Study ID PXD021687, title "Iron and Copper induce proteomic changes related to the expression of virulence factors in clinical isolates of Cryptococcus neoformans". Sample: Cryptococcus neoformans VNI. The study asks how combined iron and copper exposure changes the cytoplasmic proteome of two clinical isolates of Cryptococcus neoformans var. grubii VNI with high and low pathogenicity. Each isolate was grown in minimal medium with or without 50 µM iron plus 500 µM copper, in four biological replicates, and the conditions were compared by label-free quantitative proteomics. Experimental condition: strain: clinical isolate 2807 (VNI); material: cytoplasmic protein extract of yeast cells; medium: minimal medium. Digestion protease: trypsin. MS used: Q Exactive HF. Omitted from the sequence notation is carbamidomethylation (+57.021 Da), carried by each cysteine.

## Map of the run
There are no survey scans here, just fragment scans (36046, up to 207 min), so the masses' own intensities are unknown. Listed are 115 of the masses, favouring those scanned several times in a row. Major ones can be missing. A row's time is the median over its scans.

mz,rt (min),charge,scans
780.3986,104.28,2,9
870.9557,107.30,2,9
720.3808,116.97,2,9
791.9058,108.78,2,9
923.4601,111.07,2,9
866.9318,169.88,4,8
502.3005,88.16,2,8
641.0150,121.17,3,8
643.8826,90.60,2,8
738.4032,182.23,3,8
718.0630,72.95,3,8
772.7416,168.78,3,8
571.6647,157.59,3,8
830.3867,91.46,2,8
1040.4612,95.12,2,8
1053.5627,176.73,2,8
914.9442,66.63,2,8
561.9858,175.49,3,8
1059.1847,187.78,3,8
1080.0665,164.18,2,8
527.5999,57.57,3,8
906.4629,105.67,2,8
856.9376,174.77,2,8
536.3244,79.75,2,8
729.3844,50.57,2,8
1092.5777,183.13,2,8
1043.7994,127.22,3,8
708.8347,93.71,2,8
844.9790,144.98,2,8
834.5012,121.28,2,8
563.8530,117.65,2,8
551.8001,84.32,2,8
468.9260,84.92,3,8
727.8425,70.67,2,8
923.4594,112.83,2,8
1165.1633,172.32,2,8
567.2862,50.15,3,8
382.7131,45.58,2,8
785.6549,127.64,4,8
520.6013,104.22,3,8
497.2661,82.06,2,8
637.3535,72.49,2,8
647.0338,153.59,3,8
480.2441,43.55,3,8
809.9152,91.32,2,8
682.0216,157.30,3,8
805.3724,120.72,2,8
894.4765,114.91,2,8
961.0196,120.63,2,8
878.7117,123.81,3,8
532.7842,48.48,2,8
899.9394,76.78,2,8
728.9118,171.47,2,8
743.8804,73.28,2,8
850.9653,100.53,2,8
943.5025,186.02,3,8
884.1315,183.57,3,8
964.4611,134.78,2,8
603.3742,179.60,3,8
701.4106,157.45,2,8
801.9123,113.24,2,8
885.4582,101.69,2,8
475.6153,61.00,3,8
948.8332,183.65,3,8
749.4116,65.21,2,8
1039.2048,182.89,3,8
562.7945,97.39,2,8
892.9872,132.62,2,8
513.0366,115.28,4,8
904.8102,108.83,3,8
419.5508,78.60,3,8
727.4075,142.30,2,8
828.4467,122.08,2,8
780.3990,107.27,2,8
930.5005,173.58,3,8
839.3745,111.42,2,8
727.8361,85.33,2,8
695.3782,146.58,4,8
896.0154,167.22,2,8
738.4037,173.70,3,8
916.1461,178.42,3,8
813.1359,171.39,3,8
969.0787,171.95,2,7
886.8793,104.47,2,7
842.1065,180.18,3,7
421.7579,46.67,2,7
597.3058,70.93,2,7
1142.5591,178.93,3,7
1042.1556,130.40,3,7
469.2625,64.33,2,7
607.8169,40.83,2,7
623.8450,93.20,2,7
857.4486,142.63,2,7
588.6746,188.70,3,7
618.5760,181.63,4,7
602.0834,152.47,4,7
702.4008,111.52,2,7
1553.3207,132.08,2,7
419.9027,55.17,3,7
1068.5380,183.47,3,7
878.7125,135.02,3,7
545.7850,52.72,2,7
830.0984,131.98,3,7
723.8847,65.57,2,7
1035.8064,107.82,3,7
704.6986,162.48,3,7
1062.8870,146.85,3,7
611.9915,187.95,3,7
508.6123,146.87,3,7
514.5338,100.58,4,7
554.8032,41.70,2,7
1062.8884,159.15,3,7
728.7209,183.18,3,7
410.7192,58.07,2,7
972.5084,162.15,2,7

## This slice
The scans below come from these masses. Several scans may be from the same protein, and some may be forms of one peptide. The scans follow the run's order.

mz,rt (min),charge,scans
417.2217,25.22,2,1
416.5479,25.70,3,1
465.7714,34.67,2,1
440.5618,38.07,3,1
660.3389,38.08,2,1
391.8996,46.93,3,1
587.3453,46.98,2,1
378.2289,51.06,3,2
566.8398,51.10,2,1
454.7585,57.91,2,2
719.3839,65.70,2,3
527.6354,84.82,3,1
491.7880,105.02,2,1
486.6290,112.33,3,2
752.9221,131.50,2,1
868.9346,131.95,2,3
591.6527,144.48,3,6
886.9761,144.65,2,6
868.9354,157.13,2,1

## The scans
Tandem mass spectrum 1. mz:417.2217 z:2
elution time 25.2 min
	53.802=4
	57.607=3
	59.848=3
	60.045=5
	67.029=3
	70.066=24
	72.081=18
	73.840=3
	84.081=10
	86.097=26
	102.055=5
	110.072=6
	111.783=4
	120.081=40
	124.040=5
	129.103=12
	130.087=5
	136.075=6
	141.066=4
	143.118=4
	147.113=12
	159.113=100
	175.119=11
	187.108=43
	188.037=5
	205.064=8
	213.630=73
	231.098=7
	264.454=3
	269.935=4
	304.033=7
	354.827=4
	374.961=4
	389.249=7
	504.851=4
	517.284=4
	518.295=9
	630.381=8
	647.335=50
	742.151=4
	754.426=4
Best match: SVEETIR
Assignment confidence: very likely, 95%
Protein: Peroxiredoxin (Alkyl hydroperoxide reductase subunit C) (CNAG_03482, J9VQF1)
Identified fragments:
60.045	a1
72.081	imm. V
86.097	imm. L/I
102.055	imm. E
159.113	a2
175.119	y1
187.108	b2
231.098	int(ET)
389.249	y3
518.295	y4
647.335	y5

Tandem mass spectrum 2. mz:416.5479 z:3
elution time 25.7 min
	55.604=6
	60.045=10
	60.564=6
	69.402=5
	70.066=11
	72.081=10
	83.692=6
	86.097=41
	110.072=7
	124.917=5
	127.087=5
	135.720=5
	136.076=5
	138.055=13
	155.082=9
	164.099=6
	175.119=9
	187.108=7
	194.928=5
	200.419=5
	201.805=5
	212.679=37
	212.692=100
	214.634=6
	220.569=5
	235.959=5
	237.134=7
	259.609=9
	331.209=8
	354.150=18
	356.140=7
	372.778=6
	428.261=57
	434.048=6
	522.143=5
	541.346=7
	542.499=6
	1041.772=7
Best match: AM(ox)HVHDLPVGR
Assignment confidence: near certain, 99%
Protein: Peroxiredoxin (Alkyl hydroperoxide reductase subunit C) (CNAG_03482, J9VQF1)
Identified fragments:
70.066	imm. P
72.081	imm. V
86.097	imm. L/I
110.072	imm. H
155.082	b2-CH4SO
175.119	y1
214.634	y4++
331.209	y3
354.150	b6++
356.140	b3
428.261	y4
541.346	y5

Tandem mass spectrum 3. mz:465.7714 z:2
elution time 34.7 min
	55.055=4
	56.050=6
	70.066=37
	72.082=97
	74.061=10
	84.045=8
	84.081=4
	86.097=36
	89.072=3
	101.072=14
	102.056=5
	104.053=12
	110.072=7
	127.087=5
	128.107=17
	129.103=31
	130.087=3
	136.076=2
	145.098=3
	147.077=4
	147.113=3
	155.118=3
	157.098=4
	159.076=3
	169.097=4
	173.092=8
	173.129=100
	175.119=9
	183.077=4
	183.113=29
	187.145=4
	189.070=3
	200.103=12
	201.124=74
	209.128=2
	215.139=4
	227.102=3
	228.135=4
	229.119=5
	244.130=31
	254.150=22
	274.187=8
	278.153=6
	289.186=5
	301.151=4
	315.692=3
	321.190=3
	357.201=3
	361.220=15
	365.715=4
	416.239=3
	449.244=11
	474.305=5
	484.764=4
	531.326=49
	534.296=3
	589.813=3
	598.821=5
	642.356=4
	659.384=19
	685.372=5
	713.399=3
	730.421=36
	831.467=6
Best match: VTAQGISVR
Assignment confidence: near certain, 99%
Protein: Aminotransferase class I/classII large domain-containing protein (CNAG_01865, J9VXD3)
Identified fragments:
72.082	imm. V
74.061	imm. T
84.045	imm. Q-NH3
86.097	imm. L/I
101.072	imm. Q
145.098	int(TA-CO)
173.092	int(TA)
173.129	a2
175.119	y1
183.113	b2-H2O
200.103	int(AQ)
201.124	b2
254.150	b3-H2O
274.187	y2
301.151	int(TAQ)
321.190	y6-H2O++
357.201	y7-NH3++
361.220	y3
365.715	y7++
416.239	y8++
474.305	y4
531.326	y5
642.356	y6-NH3
659.384	y6
713.399	y7-NH3
730.421	y7
831.467	y8

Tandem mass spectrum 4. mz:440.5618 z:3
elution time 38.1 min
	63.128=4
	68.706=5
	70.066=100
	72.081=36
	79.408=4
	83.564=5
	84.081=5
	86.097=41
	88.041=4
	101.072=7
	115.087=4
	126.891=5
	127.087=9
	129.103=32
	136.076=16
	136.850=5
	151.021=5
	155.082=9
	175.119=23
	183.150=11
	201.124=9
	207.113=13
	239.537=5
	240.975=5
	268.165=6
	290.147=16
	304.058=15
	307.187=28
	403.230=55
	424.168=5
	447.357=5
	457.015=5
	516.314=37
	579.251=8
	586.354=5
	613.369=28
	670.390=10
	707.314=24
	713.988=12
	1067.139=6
Best match: ATHGPDAGPLIDR
Assignment confidence: near certain, 99%
Protein: Aminotransferase class I/classII large domain-containing protein (CNAG_01865, J9VXD3)
Identified fragments:
70.066	imm. P
86.097	imm. L/I
88.041	imm. D
155.082	b2-H2O
175.119	y1
268.165	int(GPL)
290.147	y2
307.187	y5++
403.230	y3
516.314	y4
579.251	b6
613.369	y5
670.390	y6
707.314	b8

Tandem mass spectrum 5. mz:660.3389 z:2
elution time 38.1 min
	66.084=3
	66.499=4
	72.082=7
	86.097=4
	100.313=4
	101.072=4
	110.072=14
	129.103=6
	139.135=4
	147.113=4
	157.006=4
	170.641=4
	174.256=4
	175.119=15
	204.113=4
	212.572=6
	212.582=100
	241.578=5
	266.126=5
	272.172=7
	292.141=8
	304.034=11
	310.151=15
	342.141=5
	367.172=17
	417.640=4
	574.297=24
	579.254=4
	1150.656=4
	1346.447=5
Best match: ATHGPDAGPLIDR
Assignment confidence: very likely, 90%
Protein: Aminotransferase class I/classII large domain-containing protein (CNAG_01865, J9VXD3)
Identified fragments:
86.097	imm. L/I
110.072	imm. H
175.119	y1
292.141	b3-H2O
310.151	b3
367.172	b4
574.297	y11++
579.254	b6

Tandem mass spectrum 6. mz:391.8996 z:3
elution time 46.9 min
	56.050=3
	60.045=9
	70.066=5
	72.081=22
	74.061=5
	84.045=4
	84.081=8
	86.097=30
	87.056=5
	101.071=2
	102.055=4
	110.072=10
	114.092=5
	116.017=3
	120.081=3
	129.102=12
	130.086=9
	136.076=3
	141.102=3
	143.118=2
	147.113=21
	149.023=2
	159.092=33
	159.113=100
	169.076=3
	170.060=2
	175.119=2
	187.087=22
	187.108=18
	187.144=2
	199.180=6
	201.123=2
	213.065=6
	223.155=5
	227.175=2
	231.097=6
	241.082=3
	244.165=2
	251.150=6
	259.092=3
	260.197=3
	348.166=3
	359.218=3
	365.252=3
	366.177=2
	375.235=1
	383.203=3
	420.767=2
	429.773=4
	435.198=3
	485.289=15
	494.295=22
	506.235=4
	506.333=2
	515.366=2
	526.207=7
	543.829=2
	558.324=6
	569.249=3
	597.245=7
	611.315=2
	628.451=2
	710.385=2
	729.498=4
Relative to scan 1, this peptide measures about 340.25 Da heavier. The peaks in common include that scan's b2. Shifted by that mass: scan 1's y1 to 515.366 (y4 here), y3 to 729.498 (y6 here).
Best match: SVEETIRVIK
Assignment confidence: near certain, 99%
Protein: Peroxiredoxin (Alkyl hydroperoxide reductase subunit C) (CNAG_03482, J9VQF1)
Identified fragments:
60.045	a1
72.081	imm. V
74.061	y1++
84.045	imm. E-H2O
84.081	imm. K-NH3
86.097	imm. L/I
102.055	imm. E
129.102	y1-H2O
130.086	y1-NH3
147.113	y1
159.113	a2
187.108	b2
231.097	int(ET)
241.082	int(EE-H2O)
259.092	int(EE)
260.197	y2
365.252	y6++
420.767	y7-H2O++
429.773	y7++
485.289	y8-H2O++
494.295	y8++
515.366	y4
543.829	y9++
628.451	y5
729.498	y6

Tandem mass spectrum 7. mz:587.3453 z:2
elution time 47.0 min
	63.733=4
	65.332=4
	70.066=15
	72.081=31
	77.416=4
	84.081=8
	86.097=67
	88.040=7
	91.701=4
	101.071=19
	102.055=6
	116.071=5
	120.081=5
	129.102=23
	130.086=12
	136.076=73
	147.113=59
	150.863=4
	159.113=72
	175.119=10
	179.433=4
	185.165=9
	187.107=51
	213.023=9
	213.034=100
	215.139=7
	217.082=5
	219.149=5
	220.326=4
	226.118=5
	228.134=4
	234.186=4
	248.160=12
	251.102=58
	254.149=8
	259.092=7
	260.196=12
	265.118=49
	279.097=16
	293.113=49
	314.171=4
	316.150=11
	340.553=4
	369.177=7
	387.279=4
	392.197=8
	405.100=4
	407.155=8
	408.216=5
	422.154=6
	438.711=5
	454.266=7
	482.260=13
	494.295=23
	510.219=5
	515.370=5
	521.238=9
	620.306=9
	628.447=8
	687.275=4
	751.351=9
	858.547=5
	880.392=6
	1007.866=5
Same neutral mass as scan 6, in a different charge state and at about the same time. Recurring here: that scan's b2, y1, y2, y4, y5 and y8++.
Best match: SVEETIRVIK
Assignment confidence: near certain, 99%
Protein: Peroxiredoxin (Alkyl hydroperoxide reductase subunit C) (CNAG_03482, J9VQF1)
Identified fragments:
72.081	imm. V
84.081	imm. K-NH3
86.097	imm. L/I
102.055	imm. E
129.102	y1-H2O
130.086	y1-NH3
147.113	y1
159.113	a2
187.107	b2
260.196	y2
316.150	b3
408.216	b7++
494.295	y8++
515.370	y4
628.447	y5
858.547	y7

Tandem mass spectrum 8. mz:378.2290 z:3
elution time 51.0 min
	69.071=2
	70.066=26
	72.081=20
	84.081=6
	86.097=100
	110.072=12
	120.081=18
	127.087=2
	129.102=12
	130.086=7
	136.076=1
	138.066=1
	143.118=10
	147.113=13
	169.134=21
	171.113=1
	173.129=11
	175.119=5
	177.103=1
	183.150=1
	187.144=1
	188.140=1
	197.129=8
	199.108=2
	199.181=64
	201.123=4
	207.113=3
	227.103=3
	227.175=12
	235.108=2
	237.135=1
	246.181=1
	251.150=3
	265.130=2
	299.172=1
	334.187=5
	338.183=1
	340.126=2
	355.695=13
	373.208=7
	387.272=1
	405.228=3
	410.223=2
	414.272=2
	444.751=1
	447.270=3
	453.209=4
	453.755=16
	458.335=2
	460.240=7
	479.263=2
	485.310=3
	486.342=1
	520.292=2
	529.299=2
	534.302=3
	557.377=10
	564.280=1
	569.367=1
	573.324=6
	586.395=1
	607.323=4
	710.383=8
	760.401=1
Best match: LIPVHLSPEK
Assignment confidence: near certain, 99%
Protein: Aminotransferase class I/classII large domain-containing protein (CNAG_01865, J9VXD3)
Identified fragments:
70.066	imm. P
72.081	imm. V
84.081	imm. K-NH3
86.097	imm. L/I
110.072	imm. H
129.102	y1-H2O
130.086	y1-NH3
147.113	y1
169.134	int(PV-CO)
173.129	int(LS-CO)
197.129	int(PV)
199.108	int(PE-CO)
199.181	a2
201.123	int(LS)
227.103	int(PE)
227.175	b2
237.135	int(VH)
251.150	int(HL)
334.187	int(PVH)
338.183	int(HLS)
355.695	y6++
373.208	y3
405.228	y7++
444.751	y8-H2O++
447.270	int(IPVH)
453.755	y8++
460.240	y4
534.302	int(PVHLS)
573.324	y5
710.383	y6

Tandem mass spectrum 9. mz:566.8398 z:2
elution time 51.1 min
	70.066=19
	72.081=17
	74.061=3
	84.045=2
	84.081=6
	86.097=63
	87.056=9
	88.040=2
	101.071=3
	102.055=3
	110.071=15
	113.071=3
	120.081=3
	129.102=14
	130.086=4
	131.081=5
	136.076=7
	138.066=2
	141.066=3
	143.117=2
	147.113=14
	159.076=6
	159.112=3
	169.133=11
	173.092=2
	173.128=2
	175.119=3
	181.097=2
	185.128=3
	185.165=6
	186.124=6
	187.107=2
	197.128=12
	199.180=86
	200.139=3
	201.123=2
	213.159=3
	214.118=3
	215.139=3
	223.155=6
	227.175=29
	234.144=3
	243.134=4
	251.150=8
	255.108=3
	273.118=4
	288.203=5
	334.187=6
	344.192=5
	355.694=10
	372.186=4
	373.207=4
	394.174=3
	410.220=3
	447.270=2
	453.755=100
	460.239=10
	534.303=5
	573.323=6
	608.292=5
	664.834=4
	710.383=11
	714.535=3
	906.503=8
The same neutral mass as scan 8, at another charge and at about the same time. Shared peaks include that scan's b2, y1, y3, y4, y5, y6, y6++ and y8++.
Best match: LIPVHLSPEK
Assignment confidence: near certain, 99%
Protein: Aminotransferase class I/classII large domain-containing protein (CNAG_01865, J9VXD3)
Identified fragments:
70.066	imm. P
72.081	imm. V
84.045	imm. E-H2O
84.081	imm. K-NH3
86.097	imm. L/I
102.055	imm. E
110.071	imm. H
129.102	y1-H2O
130.086	y1-NH3
147.113	y1
169.133	int(PV-CO)
173.128	int(LS-CO)
197.128	int(PV)
199.180	a2
201.123	int(LS)
223.155	int(HL-CO)
227.175	b2
251.150	int(HL)
334.187	int(PVH)
355.694	y6++
373.207	y3
447.270	int(IPVH)
453.755	y8++
460.239	y4
534.303	int(PVHLS)
573.323	y5
710.383	y6
906.503	y8

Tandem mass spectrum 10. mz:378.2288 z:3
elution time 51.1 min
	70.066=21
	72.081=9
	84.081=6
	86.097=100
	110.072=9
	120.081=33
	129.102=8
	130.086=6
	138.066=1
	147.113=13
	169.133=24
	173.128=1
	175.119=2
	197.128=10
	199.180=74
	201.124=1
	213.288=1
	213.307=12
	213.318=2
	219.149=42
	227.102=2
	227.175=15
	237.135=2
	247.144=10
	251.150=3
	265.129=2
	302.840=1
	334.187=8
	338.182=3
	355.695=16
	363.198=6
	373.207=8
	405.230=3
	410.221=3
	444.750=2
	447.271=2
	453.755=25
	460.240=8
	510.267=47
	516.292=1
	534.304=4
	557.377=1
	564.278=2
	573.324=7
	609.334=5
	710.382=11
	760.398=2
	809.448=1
Same neutral mass as scan 9, in a different charge state and at about the same time. Shared peaks include scan 9's b2, y1, y3, y4, y5, y6, y6++ and y8++.
Best match: LIPVHLSPEK
Assignment confidence: near certain, 99%
Protein: Aminotransferase class I/classII large domain-containing protein (CNAG_01865, J9VXD3)
Identified fragments:
70.066	imm. P
72.081	imm. V
84.081	imm. K-NH3
86.097	imm. L/I
110.072	imm. H
129.102	y1-H2O
130.086	y1-NH3
147.113	y1
169.133	int(PV-CO)
173.128	int(LS-CO)
197.128	int(PV)
199.180	a2
201.124	int(LS)
227.102	int(PE)
227.175	b2
237.135	int(VH)
251.150	int(HL)
302.840	y8+++
334.187	int(PVH)
338.182	int(HLS)
355.695	y6++
373.207	y3
405.230	y7++
444.750	y8-H2O++
447.271	int(IPVH)
453.755	y8++
460.240	y4
534.304	int(PVHLS)
573.324	y5
710.382	y6
809.448	y7

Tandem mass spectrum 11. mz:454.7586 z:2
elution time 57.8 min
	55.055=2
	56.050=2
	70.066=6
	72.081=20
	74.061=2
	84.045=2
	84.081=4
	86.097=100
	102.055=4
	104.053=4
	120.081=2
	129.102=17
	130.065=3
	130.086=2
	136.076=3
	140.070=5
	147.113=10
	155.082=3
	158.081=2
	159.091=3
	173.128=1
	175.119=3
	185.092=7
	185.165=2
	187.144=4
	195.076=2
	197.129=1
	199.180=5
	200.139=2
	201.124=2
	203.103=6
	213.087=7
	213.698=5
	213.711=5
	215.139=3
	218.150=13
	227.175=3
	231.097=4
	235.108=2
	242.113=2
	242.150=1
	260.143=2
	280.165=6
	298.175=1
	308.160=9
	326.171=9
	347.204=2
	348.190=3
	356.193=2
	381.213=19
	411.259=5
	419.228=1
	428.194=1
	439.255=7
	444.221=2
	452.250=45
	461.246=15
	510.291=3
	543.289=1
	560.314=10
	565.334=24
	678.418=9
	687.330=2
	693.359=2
Best match: ETLLAYAK
Assignment confidence: near certain, 99%
Protein: Aminotransferase class I/classII large domain-containing protein (CNAG_01865, J9VXD3)
Identified fragments:
74.061	imm. T
84.045	imm. E-H2O
84.081	imm. K-NH3
86.097	imm. L/I
102.055	a1
129.102	y1-H2O
130.086	y1-NH3
136.076	imm. Y
147.113	y1
187.144	int(TL-CO)
197.129	int(TL-H2O)
199.180	int(LL-CO)
200.139	y2-H2O
201.124	y2-NH3
203.103	a2
213.087	b2-H2O
215.139	int(TL)
218.150	y2
227.175	int(LL)
231.097	b2
235.108	int(AY)
326.171	b3-H2O
348.190	int(LAY)
381.213	y3
419.228	int(LAYA)
439.255	b4-H2O
452.250	y4
510.291	b5-H2O
565.334	y5
678.418	y6

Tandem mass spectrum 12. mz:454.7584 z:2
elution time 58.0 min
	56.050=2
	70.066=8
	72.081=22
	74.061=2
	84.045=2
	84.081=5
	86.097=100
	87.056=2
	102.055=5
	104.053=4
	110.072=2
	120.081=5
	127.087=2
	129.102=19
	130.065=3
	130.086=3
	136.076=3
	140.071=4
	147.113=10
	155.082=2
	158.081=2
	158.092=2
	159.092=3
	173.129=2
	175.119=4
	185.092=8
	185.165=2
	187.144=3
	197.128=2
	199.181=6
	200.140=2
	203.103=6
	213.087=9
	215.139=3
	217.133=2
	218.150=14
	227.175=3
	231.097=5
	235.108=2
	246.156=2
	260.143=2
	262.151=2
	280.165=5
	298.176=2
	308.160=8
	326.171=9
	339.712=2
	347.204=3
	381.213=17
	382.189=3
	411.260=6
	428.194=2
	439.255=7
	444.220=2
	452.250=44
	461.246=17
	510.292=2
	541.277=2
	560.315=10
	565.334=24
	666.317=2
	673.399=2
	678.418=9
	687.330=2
Same precursor as scan 11 and at about the same time. Recurring here: that scan's b2, y1, y2, y3, y4, y5 and y6.
Best match: ETLLAYAK
Assignment confidence: near certain, 99%
Protein: Aminotransferase class I/classII large domain-containing protein (CNAG_01865, J9VXD3)
Identified fragments:
74.061	imm. T
84.045	imm. E-H2O
84.081	imm. K-NH3
86.097	imm. L/I
102.055	a1
129.102	y1-H2O
130.086	y1-NH3
136.076	imm. Y
147.113	y1
187.144	int(TL-CO)
197.128	int(TL-H2O)
199.181	int(LL-CO)
200.140	y2-H2O
203.103	a2
213.087	b2-H2O
215.139	int(TL)
218.150	y2
227.175	int(LL)
231.097	b2
235.108	int(AY)
326.171	b3-H2O
339.712	y6++
381.213	y3
439.255	b4-H2O
452.250	y4
510.292	b5-H2O
565.334	y5
678.418	y6

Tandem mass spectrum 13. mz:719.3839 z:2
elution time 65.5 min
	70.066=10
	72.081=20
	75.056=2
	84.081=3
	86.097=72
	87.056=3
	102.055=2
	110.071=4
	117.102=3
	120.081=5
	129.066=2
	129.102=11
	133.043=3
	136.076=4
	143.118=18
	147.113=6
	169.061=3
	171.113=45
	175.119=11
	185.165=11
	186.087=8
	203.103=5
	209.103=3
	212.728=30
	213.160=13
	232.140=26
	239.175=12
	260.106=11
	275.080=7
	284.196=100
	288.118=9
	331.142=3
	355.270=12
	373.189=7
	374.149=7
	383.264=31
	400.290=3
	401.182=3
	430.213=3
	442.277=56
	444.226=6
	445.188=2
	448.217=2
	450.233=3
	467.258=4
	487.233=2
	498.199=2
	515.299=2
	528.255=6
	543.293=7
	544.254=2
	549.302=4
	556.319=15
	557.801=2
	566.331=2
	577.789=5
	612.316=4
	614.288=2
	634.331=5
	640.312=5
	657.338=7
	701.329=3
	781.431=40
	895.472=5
Best match: AVIVCNPQNPLGR
Assignment confidence: near certain, 99%
Protein: Aminotransferase class I/classII large domain-containing protein (CNAG_01865, J9VXD3)
Identified fragments:
70.066	imm. P
72.081	imm. V
86.097	imm. L/I
87.056	imm. N
133.043	imm. C(cam)
143.118	a2
171.113	b2
175.119	y1
185.165	int(VI-CO)
213.160	int(VI)
232.140	y2
260.106	int(VC)
275.080	int(CN)
284.196	b3
355.270	a4
373.189	int(IVC)
374.149	int(VCN)
383.264	b4
442.277	y4
487.233	int(IVCN)
515.299	a5
528.255	y9++
543.293	b5
556.319	y5
577.789	y10++
634.331	y11++
640.312	b6-NH3
657.338	b6
781.431	y7
895.472	y8

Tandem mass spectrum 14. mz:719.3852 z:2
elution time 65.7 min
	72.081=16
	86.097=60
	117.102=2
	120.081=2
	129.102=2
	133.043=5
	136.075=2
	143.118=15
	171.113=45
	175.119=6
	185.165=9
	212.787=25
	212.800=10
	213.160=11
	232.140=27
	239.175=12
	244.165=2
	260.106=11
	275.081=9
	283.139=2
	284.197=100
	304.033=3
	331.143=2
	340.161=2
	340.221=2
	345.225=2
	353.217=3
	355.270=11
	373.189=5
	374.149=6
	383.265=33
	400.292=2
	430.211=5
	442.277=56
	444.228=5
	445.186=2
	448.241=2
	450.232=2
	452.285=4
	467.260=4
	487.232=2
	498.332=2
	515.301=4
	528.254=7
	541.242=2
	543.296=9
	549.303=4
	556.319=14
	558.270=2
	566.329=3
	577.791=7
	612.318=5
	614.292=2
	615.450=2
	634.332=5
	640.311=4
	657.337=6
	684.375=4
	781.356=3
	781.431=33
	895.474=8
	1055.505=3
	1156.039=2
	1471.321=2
Same precursor as scan 13 and at about the same time. Recurring here: that scan's y2, y4, y5, y7, y8, y9++, y10++ and y11++.
Best match: AVIVCNPQNPLGR
Assignment confidence: near certain, 99%
Protein: Aminotransferase class I/classII large domain-containing protein (CNAG_01865, J9VXD3)
Identified fragments:
72.081	imm. V
86.097	imm. L/I
133.043	imm. C(cam)
143.118	a2
171.113	b2
175.119	y1
185.165	int(VI-CO)
213.160	int(VI)
232.140	y2
260.106	int(VC)
275.081	int(CN)
284.197	b3
340.161	int(NPQ)
345.225	y3
355.270	a4
373.189	int(IVC)
374.149	int(VCN)
383.265	b4
442.277	y4
448.241	y8++
487.232	int(IVCN)
515.301	a5
528.254	y9++
543.296	b5
556.319	y5
577.791	y10++
634.332	y11++
640.311	b6-NH3
657.337	b6
684.375	y6
781.431	y7
895.474	y8
1055.505	y9

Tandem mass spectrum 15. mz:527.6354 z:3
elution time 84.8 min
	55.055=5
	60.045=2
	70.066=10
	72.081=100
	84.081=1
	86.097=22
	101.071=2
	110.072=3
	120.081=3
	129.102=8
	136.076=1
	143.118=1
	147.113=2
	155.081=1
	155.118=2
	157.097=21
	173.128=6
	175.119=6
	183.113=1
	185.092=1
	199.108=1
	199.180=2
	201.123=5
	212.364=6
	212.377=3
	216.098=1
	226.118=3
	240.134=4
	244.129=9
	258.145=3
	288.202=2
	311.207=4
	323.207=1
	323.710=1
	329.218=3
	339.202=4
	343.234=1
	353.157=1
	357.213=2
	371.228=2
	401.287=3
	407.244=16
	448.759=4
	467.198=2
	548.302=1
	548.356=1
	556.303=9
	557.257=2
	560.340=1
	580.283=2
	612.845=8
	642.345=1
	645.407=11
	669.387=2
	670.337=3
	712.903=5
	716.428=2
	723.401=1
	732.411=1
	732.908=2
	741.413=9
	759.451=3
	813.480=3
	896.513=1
Best match: VGSLISQHNPFLLR
Assignment confidence: near certain, 99%
Protein: Aminotransferase class I/classII large domain-containing protein (CNAG_01865, J9VXD3)
Identified fragments:
60.045	imm. S
70.066	imm. P
72.081	imm. V
86.097	imm. L/I
101.071	imm. Q
110.072	imm. H
120.081	imm. F
129.102	a2
157.097	b2
173.128	int(SL-CO)
175.119	y1
183.113	int(SL-H2O)
201.123	int(SL)
216.098	int(SQ)
226.118	b3-H2O
240.134	int(GSL-H2O)
244.129	b3
258.145	int(GSL)
288.202	y2
323.207	y5++
329.218	a4
339.202	b4-H2O
353.157	int(SQH)
357.213	b4
371.228	int(GSLI)
401.287	y3
448.759	y7++
467.198	int(SQHN)
548.356	y4
556.303	y9++
612.845	y10++
645.407	y5
669.387	y11++
712.903	y12++
732.411	y13-H2O++
732.908	y13-NH3++
741.413	y13++
759.451	y6
896.513	y7

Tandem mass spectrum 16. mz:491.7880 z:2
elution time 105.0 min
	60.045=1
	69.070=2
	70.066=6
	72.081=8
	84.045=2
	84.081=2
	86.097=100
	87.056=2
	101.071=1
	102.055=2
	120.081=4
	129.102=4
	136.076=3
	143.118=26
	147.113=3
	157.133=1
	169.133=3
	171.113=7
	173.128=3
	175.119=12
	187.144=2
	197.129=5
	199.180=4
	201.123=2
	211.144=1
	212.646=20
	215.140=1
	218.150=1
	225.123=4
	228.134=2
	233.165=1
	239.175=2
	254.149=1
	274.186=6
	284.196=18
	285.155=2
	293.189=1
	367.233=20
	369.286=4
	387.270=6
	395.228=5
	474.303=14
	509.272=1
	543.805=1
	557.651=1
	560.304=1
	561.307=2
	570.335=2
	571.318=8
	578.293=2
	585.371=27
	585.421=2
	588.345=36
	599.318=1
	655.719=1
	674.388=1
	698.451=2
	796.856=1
Best match: TVPPLSNVR
Assignment confidence: very likely, 85%
Alternative assignments: PLSPSLVNR (long shot, 10%)
Protein: Chromatin structure-remodeling complex subunit RSC9 (CNAG_06744, J9VI40)
Identified fragments (first sequence):
60.045	imm. S
70.066	imm. P
72.081	imm. V
86.097	imm. L/I
87.056	imm. N
169.133	int(VP-CO)
173.128	a2
175.119	y1
197.129	int(VP)
201.123	b2
211.144	int(PL)
274.186	y2
367.233	a4
395.228	b4
509.272	int(PPLSN)
570.335	y5-H2O
571.318	y5-NH3
588.345	y5

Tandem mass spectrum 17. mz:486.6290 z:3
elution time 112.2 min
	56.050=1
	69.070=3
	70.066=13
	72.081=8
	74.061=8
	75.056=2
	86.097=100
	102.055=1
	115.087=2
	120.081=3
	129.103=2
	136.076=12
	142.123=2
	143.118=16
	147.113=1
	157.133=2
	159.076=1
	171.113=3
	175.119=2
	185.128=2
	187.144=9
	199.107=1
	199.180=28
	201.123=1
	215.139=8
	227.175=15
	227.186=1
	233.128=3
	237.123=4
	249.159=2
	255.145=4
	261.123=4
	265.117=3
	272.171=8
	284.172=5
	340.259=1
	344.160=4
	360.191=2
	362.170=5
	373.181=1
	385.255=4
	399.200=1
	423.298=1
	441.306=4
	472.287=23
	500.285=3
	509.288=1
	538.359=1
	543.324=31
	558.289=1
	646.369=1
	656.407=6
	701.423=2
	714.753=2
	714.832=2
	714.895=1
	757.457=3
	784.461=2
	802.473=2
Best match: no reliable match

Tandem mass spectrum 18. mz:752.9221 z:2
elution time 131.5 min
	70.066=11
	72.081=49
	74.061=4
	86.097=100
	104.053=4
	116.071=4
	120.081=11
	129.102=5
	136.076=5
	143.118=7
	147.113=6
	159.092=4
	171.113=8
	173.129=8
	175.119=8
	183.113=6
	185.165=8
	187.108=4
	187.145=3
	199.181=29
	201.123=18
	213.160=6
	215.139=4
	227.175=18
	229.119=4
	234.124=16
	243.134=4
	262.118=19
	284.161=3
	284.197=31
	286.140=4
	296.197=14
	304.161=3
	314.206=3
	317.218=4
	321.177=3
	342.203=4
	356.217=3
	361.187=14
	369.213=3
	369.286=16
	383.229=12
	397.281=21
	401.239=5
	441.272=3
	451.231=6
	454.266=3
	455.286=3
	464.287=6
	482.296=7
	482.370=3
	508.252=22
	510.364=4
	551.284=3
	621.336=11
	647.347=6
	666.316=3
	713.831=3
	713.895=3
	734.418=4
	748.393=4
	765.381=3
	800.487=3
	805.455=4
Best match: VTLSVAEALLGFER
Assignment confidence: near certain, 99%
Protein: Chaperone regulator (CNAG_05252, J9VPI7)
Identified fragments:
72.081	imm. V
74.061	imm. T
86.097	imm. L/I
120.081	imm. F
143.118	int(VA-CO)
171.113	int(VA)
173.129	a2
175.119	y1
183.113	b2-H2O
187.108	int(SV)
187.145	int(TL-CO)
199.181	int(LL-CO)
201.123	b2
215.139	int(TL)
227.175	int(LL)
284.197	int(LLG)
296.197	b3-H2O
304.161	y2
314.206	b3
383.229	b4-H2O
401.239	b4
451.231	y3
482.296	b5-H2O
508.252	y4
621.336	y5
734.418	y6
805.455	y7

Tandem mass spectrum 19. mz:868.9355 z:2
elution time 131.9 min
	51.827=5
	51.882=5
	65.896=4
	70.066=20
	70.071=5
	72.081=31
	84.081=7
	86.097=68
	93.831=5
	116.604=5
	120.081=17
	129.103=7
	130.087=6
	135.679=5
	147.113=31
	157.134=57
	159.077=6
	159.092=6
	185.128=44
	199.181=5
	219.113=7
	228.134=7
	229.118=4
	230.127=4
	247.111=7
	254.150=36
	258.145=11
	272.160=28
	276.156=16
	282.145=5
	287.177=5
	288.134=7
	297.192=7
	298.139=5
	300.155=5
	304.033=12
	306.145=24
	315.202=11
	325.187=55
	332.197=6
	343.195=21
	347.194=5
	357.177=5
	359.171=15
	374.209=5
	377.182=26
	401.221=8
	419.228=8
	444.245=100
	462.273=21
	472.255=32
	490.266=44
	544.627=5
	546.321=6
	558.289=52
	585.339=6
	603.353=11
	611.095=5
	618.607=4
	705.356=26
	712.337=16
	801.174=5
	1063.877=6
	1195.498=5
Best match: ALSAFLNEWFNPAEK
Assignment confidence: near certain, 99%
Protein: Aminotransferase class I/classII large domain-containing protein (CNAG_01865, J9VXD3)
Identified fragments:
70.066	imm. P
84.081	imm. K-NH3
86.097	imm. L/I
120.081	imm. F
129.103	y1-H2O
130.087	y1-NH3
147.113	y1
157.134	a2
159.077	int(SA)
159.092	imm. W
185.128	b2
219.113	int(AF)
228.134	int(LN)
254.150	b3-H2O
258.145	y2-H2O
272.160	b3
276.156	y2
288.134	int(SAF-H2O)
298.139	int(PAE)
306.145	int(SAF)
315.202	a4
325.187	b4-H2O
332.197	int(AFL)
343.195	b4
347.194	y3
357.177	int(LNE)
359.171	int(FNP)
419.228	int(LSAF)
444.245	y4
462.273	a5
472.255	b5-H2O
490.266	b5
558.289	y5
585.339	b6-H2O
603.353	b6
705.356	y6

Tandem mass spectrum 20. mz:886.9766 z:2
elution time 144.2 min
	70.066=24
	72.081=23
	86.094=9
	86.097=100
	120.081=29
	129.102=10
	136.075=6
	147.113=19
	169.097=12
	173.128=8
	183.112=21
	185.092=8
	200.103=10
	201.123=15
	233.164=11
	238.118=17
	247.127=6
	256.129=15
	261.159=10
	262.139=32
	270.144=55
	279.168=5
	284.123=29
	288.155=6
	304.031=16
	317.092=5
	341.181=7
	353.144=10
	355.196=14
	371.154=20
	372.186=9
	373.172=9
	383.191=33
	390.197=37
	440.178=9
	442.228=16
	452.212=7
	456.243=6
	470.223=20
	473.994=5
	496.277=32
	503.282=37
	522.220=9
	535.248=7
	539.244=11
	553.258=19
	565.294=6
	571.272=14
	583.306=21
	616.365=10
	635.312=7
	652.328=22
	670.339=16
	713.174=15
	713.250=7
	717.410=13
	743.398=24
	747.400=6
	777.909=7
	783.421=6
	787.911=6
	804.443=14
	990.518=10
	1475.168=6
Best match: LSSPADVIWSTLLQDK
Assignment confidence: near certain, 99%
Protein: Aminotransferase class I/classII large domain-containing protein (CNAG_01865, J9VXD3)
Identified fragments:
70.066	imm. P
72.081	imm. V
86.097	imm. L/I
129.102	y1-H2O
147.113	y1
169.097	int(PA)
173.128	a2
183.112	b2-H2O
185.092	int(SP)
201.123	b2
238.118	int(SPA-H2O)
256.129	int(SPA)
262.139	y2
270.144	b3-H2O
284.123	int(PAD)
288.155	b3
371.154	int(SPAD)
372.186	y3-H2O
373.172	y3-NH3
383.191	int(PADV)
390.197	y3
456.243	b5
496.277	int(PADVI)
503.282	y4
553.258	b6-H2O
571.272	b6
616.365	y5
652.328	b7-H2O
670.339	b7
717.410	y6
743.398	y13++
777.909	y14-H2O++
783.421	b8
804.443	y7
990.518	y8

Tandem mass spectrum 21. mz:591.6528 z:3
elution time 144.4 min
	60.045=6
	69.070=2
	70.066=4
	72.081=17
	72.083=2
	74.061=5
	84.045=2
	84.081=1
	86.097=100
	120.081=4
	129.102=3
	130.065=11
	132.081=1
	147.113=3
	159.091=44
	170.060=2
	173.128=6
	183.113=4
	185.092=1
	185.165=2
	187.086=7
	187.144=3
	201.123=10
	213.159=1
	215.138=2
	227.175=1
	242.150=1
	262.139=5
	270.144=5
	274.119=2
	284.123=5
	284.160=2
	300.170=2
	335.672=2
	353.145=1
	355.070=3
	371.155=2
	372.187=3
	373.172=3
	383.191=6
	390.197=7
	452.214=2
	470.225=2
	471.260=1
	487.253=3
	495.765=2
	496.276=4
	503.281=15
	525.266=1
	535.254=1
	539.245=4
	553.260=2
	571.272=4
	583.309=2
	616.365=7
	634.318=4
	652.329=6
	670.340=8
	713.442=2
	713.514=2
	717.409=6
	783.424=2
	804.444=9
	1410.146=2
Same neutral mass as scan 20, at another charge and at about the same time. Recurring here: scan 20's b8, y1, y2, y3, y4, y5, y6 and y7.
Best match: LSSPADVIWSTLLQDK
Assignment confidence: near certain, 99%
Protein: Aminotransferase class I/classII large domain-containing protein (CNAG_01865, J9VXD3)
Identified fragments:
60.045	imm. S
70.066	imm. P
72.081	imm. V
74.061	y1++
84.045	imm. Q-NH3
84.081	imm. K-NH3
86.097	imm. L/I
129.102	y1-H2O
147.113	y1
159.091	imm. W
173.128	a2
183.113	b2-H2O
185.092	int(SP)
185.165	int(VI-CO)
187.086	y3-NH3++
187.144	int(TL-CO)
201.123	b2
213.159	int(VI)
215.138	int(TL)
227.175	int(LL)
242.150	int(LQ)
262.139	y2
270.144	b3-H2O
274.119	int(WS)
284.123	int(PAD)
300.170	y5-NH3++
371.155	int(SPAD)
372.187	y3-H2O
373.172	y3-NH3
383.191	int(PADV)
390.197	y3
487.253	y8-NH3++
495.765	y8++
496.276	int(PADVI)
503.281	y4
553.260	b6-H2O
571.272	b6
616.365	y5
652.329	b7-H2O
670.340	b7
717.409	y6
783.424	b8
804.444	y7

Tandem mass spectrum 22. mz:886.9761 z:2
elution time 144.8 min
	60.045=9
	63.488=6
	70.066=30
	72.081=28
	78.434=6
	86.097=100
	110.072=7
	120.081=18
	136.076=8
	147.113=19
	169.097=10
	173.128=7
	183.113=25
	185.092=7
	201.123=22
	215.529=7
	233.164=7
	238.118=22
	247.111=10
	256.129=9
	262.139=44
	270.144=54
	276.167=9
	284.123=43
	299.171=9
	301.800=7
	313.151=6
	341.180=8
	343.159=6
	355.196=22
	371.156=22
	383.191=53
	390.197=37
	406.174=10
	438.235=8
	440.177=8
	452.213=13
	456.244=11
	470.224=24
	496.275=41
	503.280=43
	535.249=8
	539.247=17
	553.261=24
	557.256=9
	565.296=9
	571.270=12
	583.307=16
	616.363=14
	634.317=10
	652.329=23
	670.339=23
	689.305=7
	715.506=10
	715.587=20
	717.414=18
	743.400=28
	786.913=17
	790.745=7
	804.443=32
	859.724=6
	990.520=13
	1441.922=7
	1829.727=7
The same precursor as scan 20. Recurring here: that scan's y2, y3, y4, y5, y6, y7, y8 and y13++.
Best match: LSSPADVIWSTLLQDK
Assignment confidence: near certain, 99%
Protein: Aminotransferase class I/classII large domain-containing protein (CNAG_01865, J9VXD3)
Identified fragments:
60.045	imm. S
70.066	imm. P
72.081	imm. V
86.097	imm. L/I
147.113	y1
169.097	int(PA)
173.128	a2
183.113	b2-H2O
185.092	int(SP)
201.123	b2
238.118	int(SPA-H2O)
256.129	int(SPA)
262.139	y2
270.144	b3-H2O
284.123	int(PAD)
343.159	int(SSPA)
371.156	int(SPAD)
383.191	int(PADV)
390.197	y3
438.235	b5-H2O
456.244	b5
496.275	int(PADVI)
503.280	y4
553.261	b6-H2O
571.270	b6
616.363	y5
652.329	b7-H2O
670.339	b7
717.414	y6
743.400	y13++
786.913	y14++
804.443	y7
990.520	y8

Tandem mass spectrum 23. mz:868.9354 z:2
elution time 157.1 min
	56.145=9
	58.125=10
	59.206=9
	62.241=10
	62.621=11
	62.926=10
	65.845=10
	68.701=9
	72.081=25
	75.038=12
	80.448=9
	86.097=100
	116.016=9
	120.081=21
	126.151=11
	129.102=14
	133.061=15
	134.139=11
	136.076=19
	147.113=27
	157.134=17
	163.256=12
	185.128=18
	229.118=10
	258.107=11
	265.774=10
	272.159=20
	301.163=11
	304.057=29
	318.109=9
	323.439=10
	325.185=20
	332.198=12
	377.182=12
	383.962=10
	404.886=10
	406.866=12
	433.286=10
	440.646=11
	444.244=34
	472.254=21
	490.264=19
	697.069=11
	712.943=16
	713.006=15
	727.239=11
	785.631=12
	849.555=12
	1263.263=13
Same precursor as scan 19, but 25 min later. Shared peaks include scan 19's b2, b3, b5, y1 and y4.
Best match: ALSAFLNEWFNPAEK
Assignment confidence: very likely, 90%
Protein: Aminotransferase class I/classII large domain-containing protein (CNAG_01865, J9VXD3)
Identified fragments:
86.097	imm. L/I
120.081	imm. F
129.102	y1-H2O
147.113	y1
157.134	a2
185.128	b2
272.159	b3
325.185	b4-H2O
332.198	int(AFL)
444.244	y4
472.254	b5-H2O
490.264	b5

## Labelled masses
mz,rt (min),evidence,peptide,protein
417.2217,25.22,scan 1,SVEETIR,Peroxiredoxin (Alkyl hydroperoxide reductase subunit C) (J9VQF1)
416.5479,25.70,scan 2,AM(ox)HVHDLPVGR,Peroxiredoxin (Alkyl hydroperoxide reductase subunit C) (J9VQF1)
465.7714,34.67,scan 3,VTAQGISVR,Aminotransferase class I/classII large domain-containing protein (J9VXD3)
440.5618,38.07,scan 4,ATHGPDAGPLIDR,Aminotransferase class I/classII large domain-containing protein (J9VXD3)
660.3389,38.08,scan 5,ATHGPDAGPLIDR,Aminotransferase class I/classII large domain-containing protein (J9VXD3)
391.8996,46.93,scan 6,SVEETIRVIK,Peroxiredoxin (Alkyl hydroperoxide reductase subunit C) (J9VQF1)
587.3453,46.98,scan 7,SVEETIRVIK,Peroxiredoxin (Alkyl hydroperoxide reductase subunit C) (J9VQF1)
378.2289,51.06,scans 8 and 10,LIPVHLSPEK,Aminotransferase class I/classII large domain-containing protein (J9VXD3)
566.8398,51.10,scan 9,LIPVHLSPEK,Aminotransferase class I/classII large domain-containing protein (J9VXD3)
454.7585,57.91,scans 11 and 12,ETLLAYAK,Aminotransferase class I/classII large domain-containing protein (J9VXD3)
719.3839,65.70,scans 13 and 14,AVIVCNPQNPLGR,Aminotransferase class I/classII large domain-containing protein (J9VXD3)
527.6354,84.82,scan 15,VGSLISQHNPFLLR,Aminotransferase class I/classII large domain-containing protein (J9VXD3)
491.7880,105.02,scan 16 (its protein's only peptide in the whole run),TVPPLSNVR,Chromatin structure-remodeling complex subunit RSC9 (J9VI40) (rests on one peptide)
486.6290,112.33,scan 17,unlabelled,-
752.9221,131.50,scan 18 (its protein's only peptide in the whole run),VTLSVAEALLGFER,Chaperone regulator (J9VPI7) (rests on one peptide)
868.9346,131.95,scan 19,ALSAFLNEWFNPAEK,Aminotransferase class I/classII large domain-containing protein (J9VXD3)
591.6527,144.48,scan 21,LSSPADVIWSTLLQDK,Aminotransferase class I/classII large domain-containing protein (J9VXD3)
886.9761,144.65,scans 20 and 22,LSSPADVIWSTLLQDK,Aminotransferase class I/classII large domain-containing protein (J9VXD3)
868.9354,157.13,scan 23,ALSAFLNEWFNPAEK,Aminotransferase class I/classII large domain-containing protein (J9VXD3)

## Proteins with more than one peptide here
- Scans 1, 2, 6 and 7: 3 peptides of Peroxiredoxin (Alkyl hydroperoxide reductase subunit C) (CNAG_03482, J9VQF1). These scans cover residues 142-162 of its 229 residues.
- Scans 3, 4, 5, 8, 9, 10, 11, 12, 13, 14, 15, 19, 20, 21, 22 and 23: 8 peptides of Aminotransferase class I/classII large domain-containing protein (CNAG_01865, J9VXD3). These scans cover residues 122-134, 199-213, 265-274, 291-312, 317-324, 393-406 and 417-432 of its 546 residues.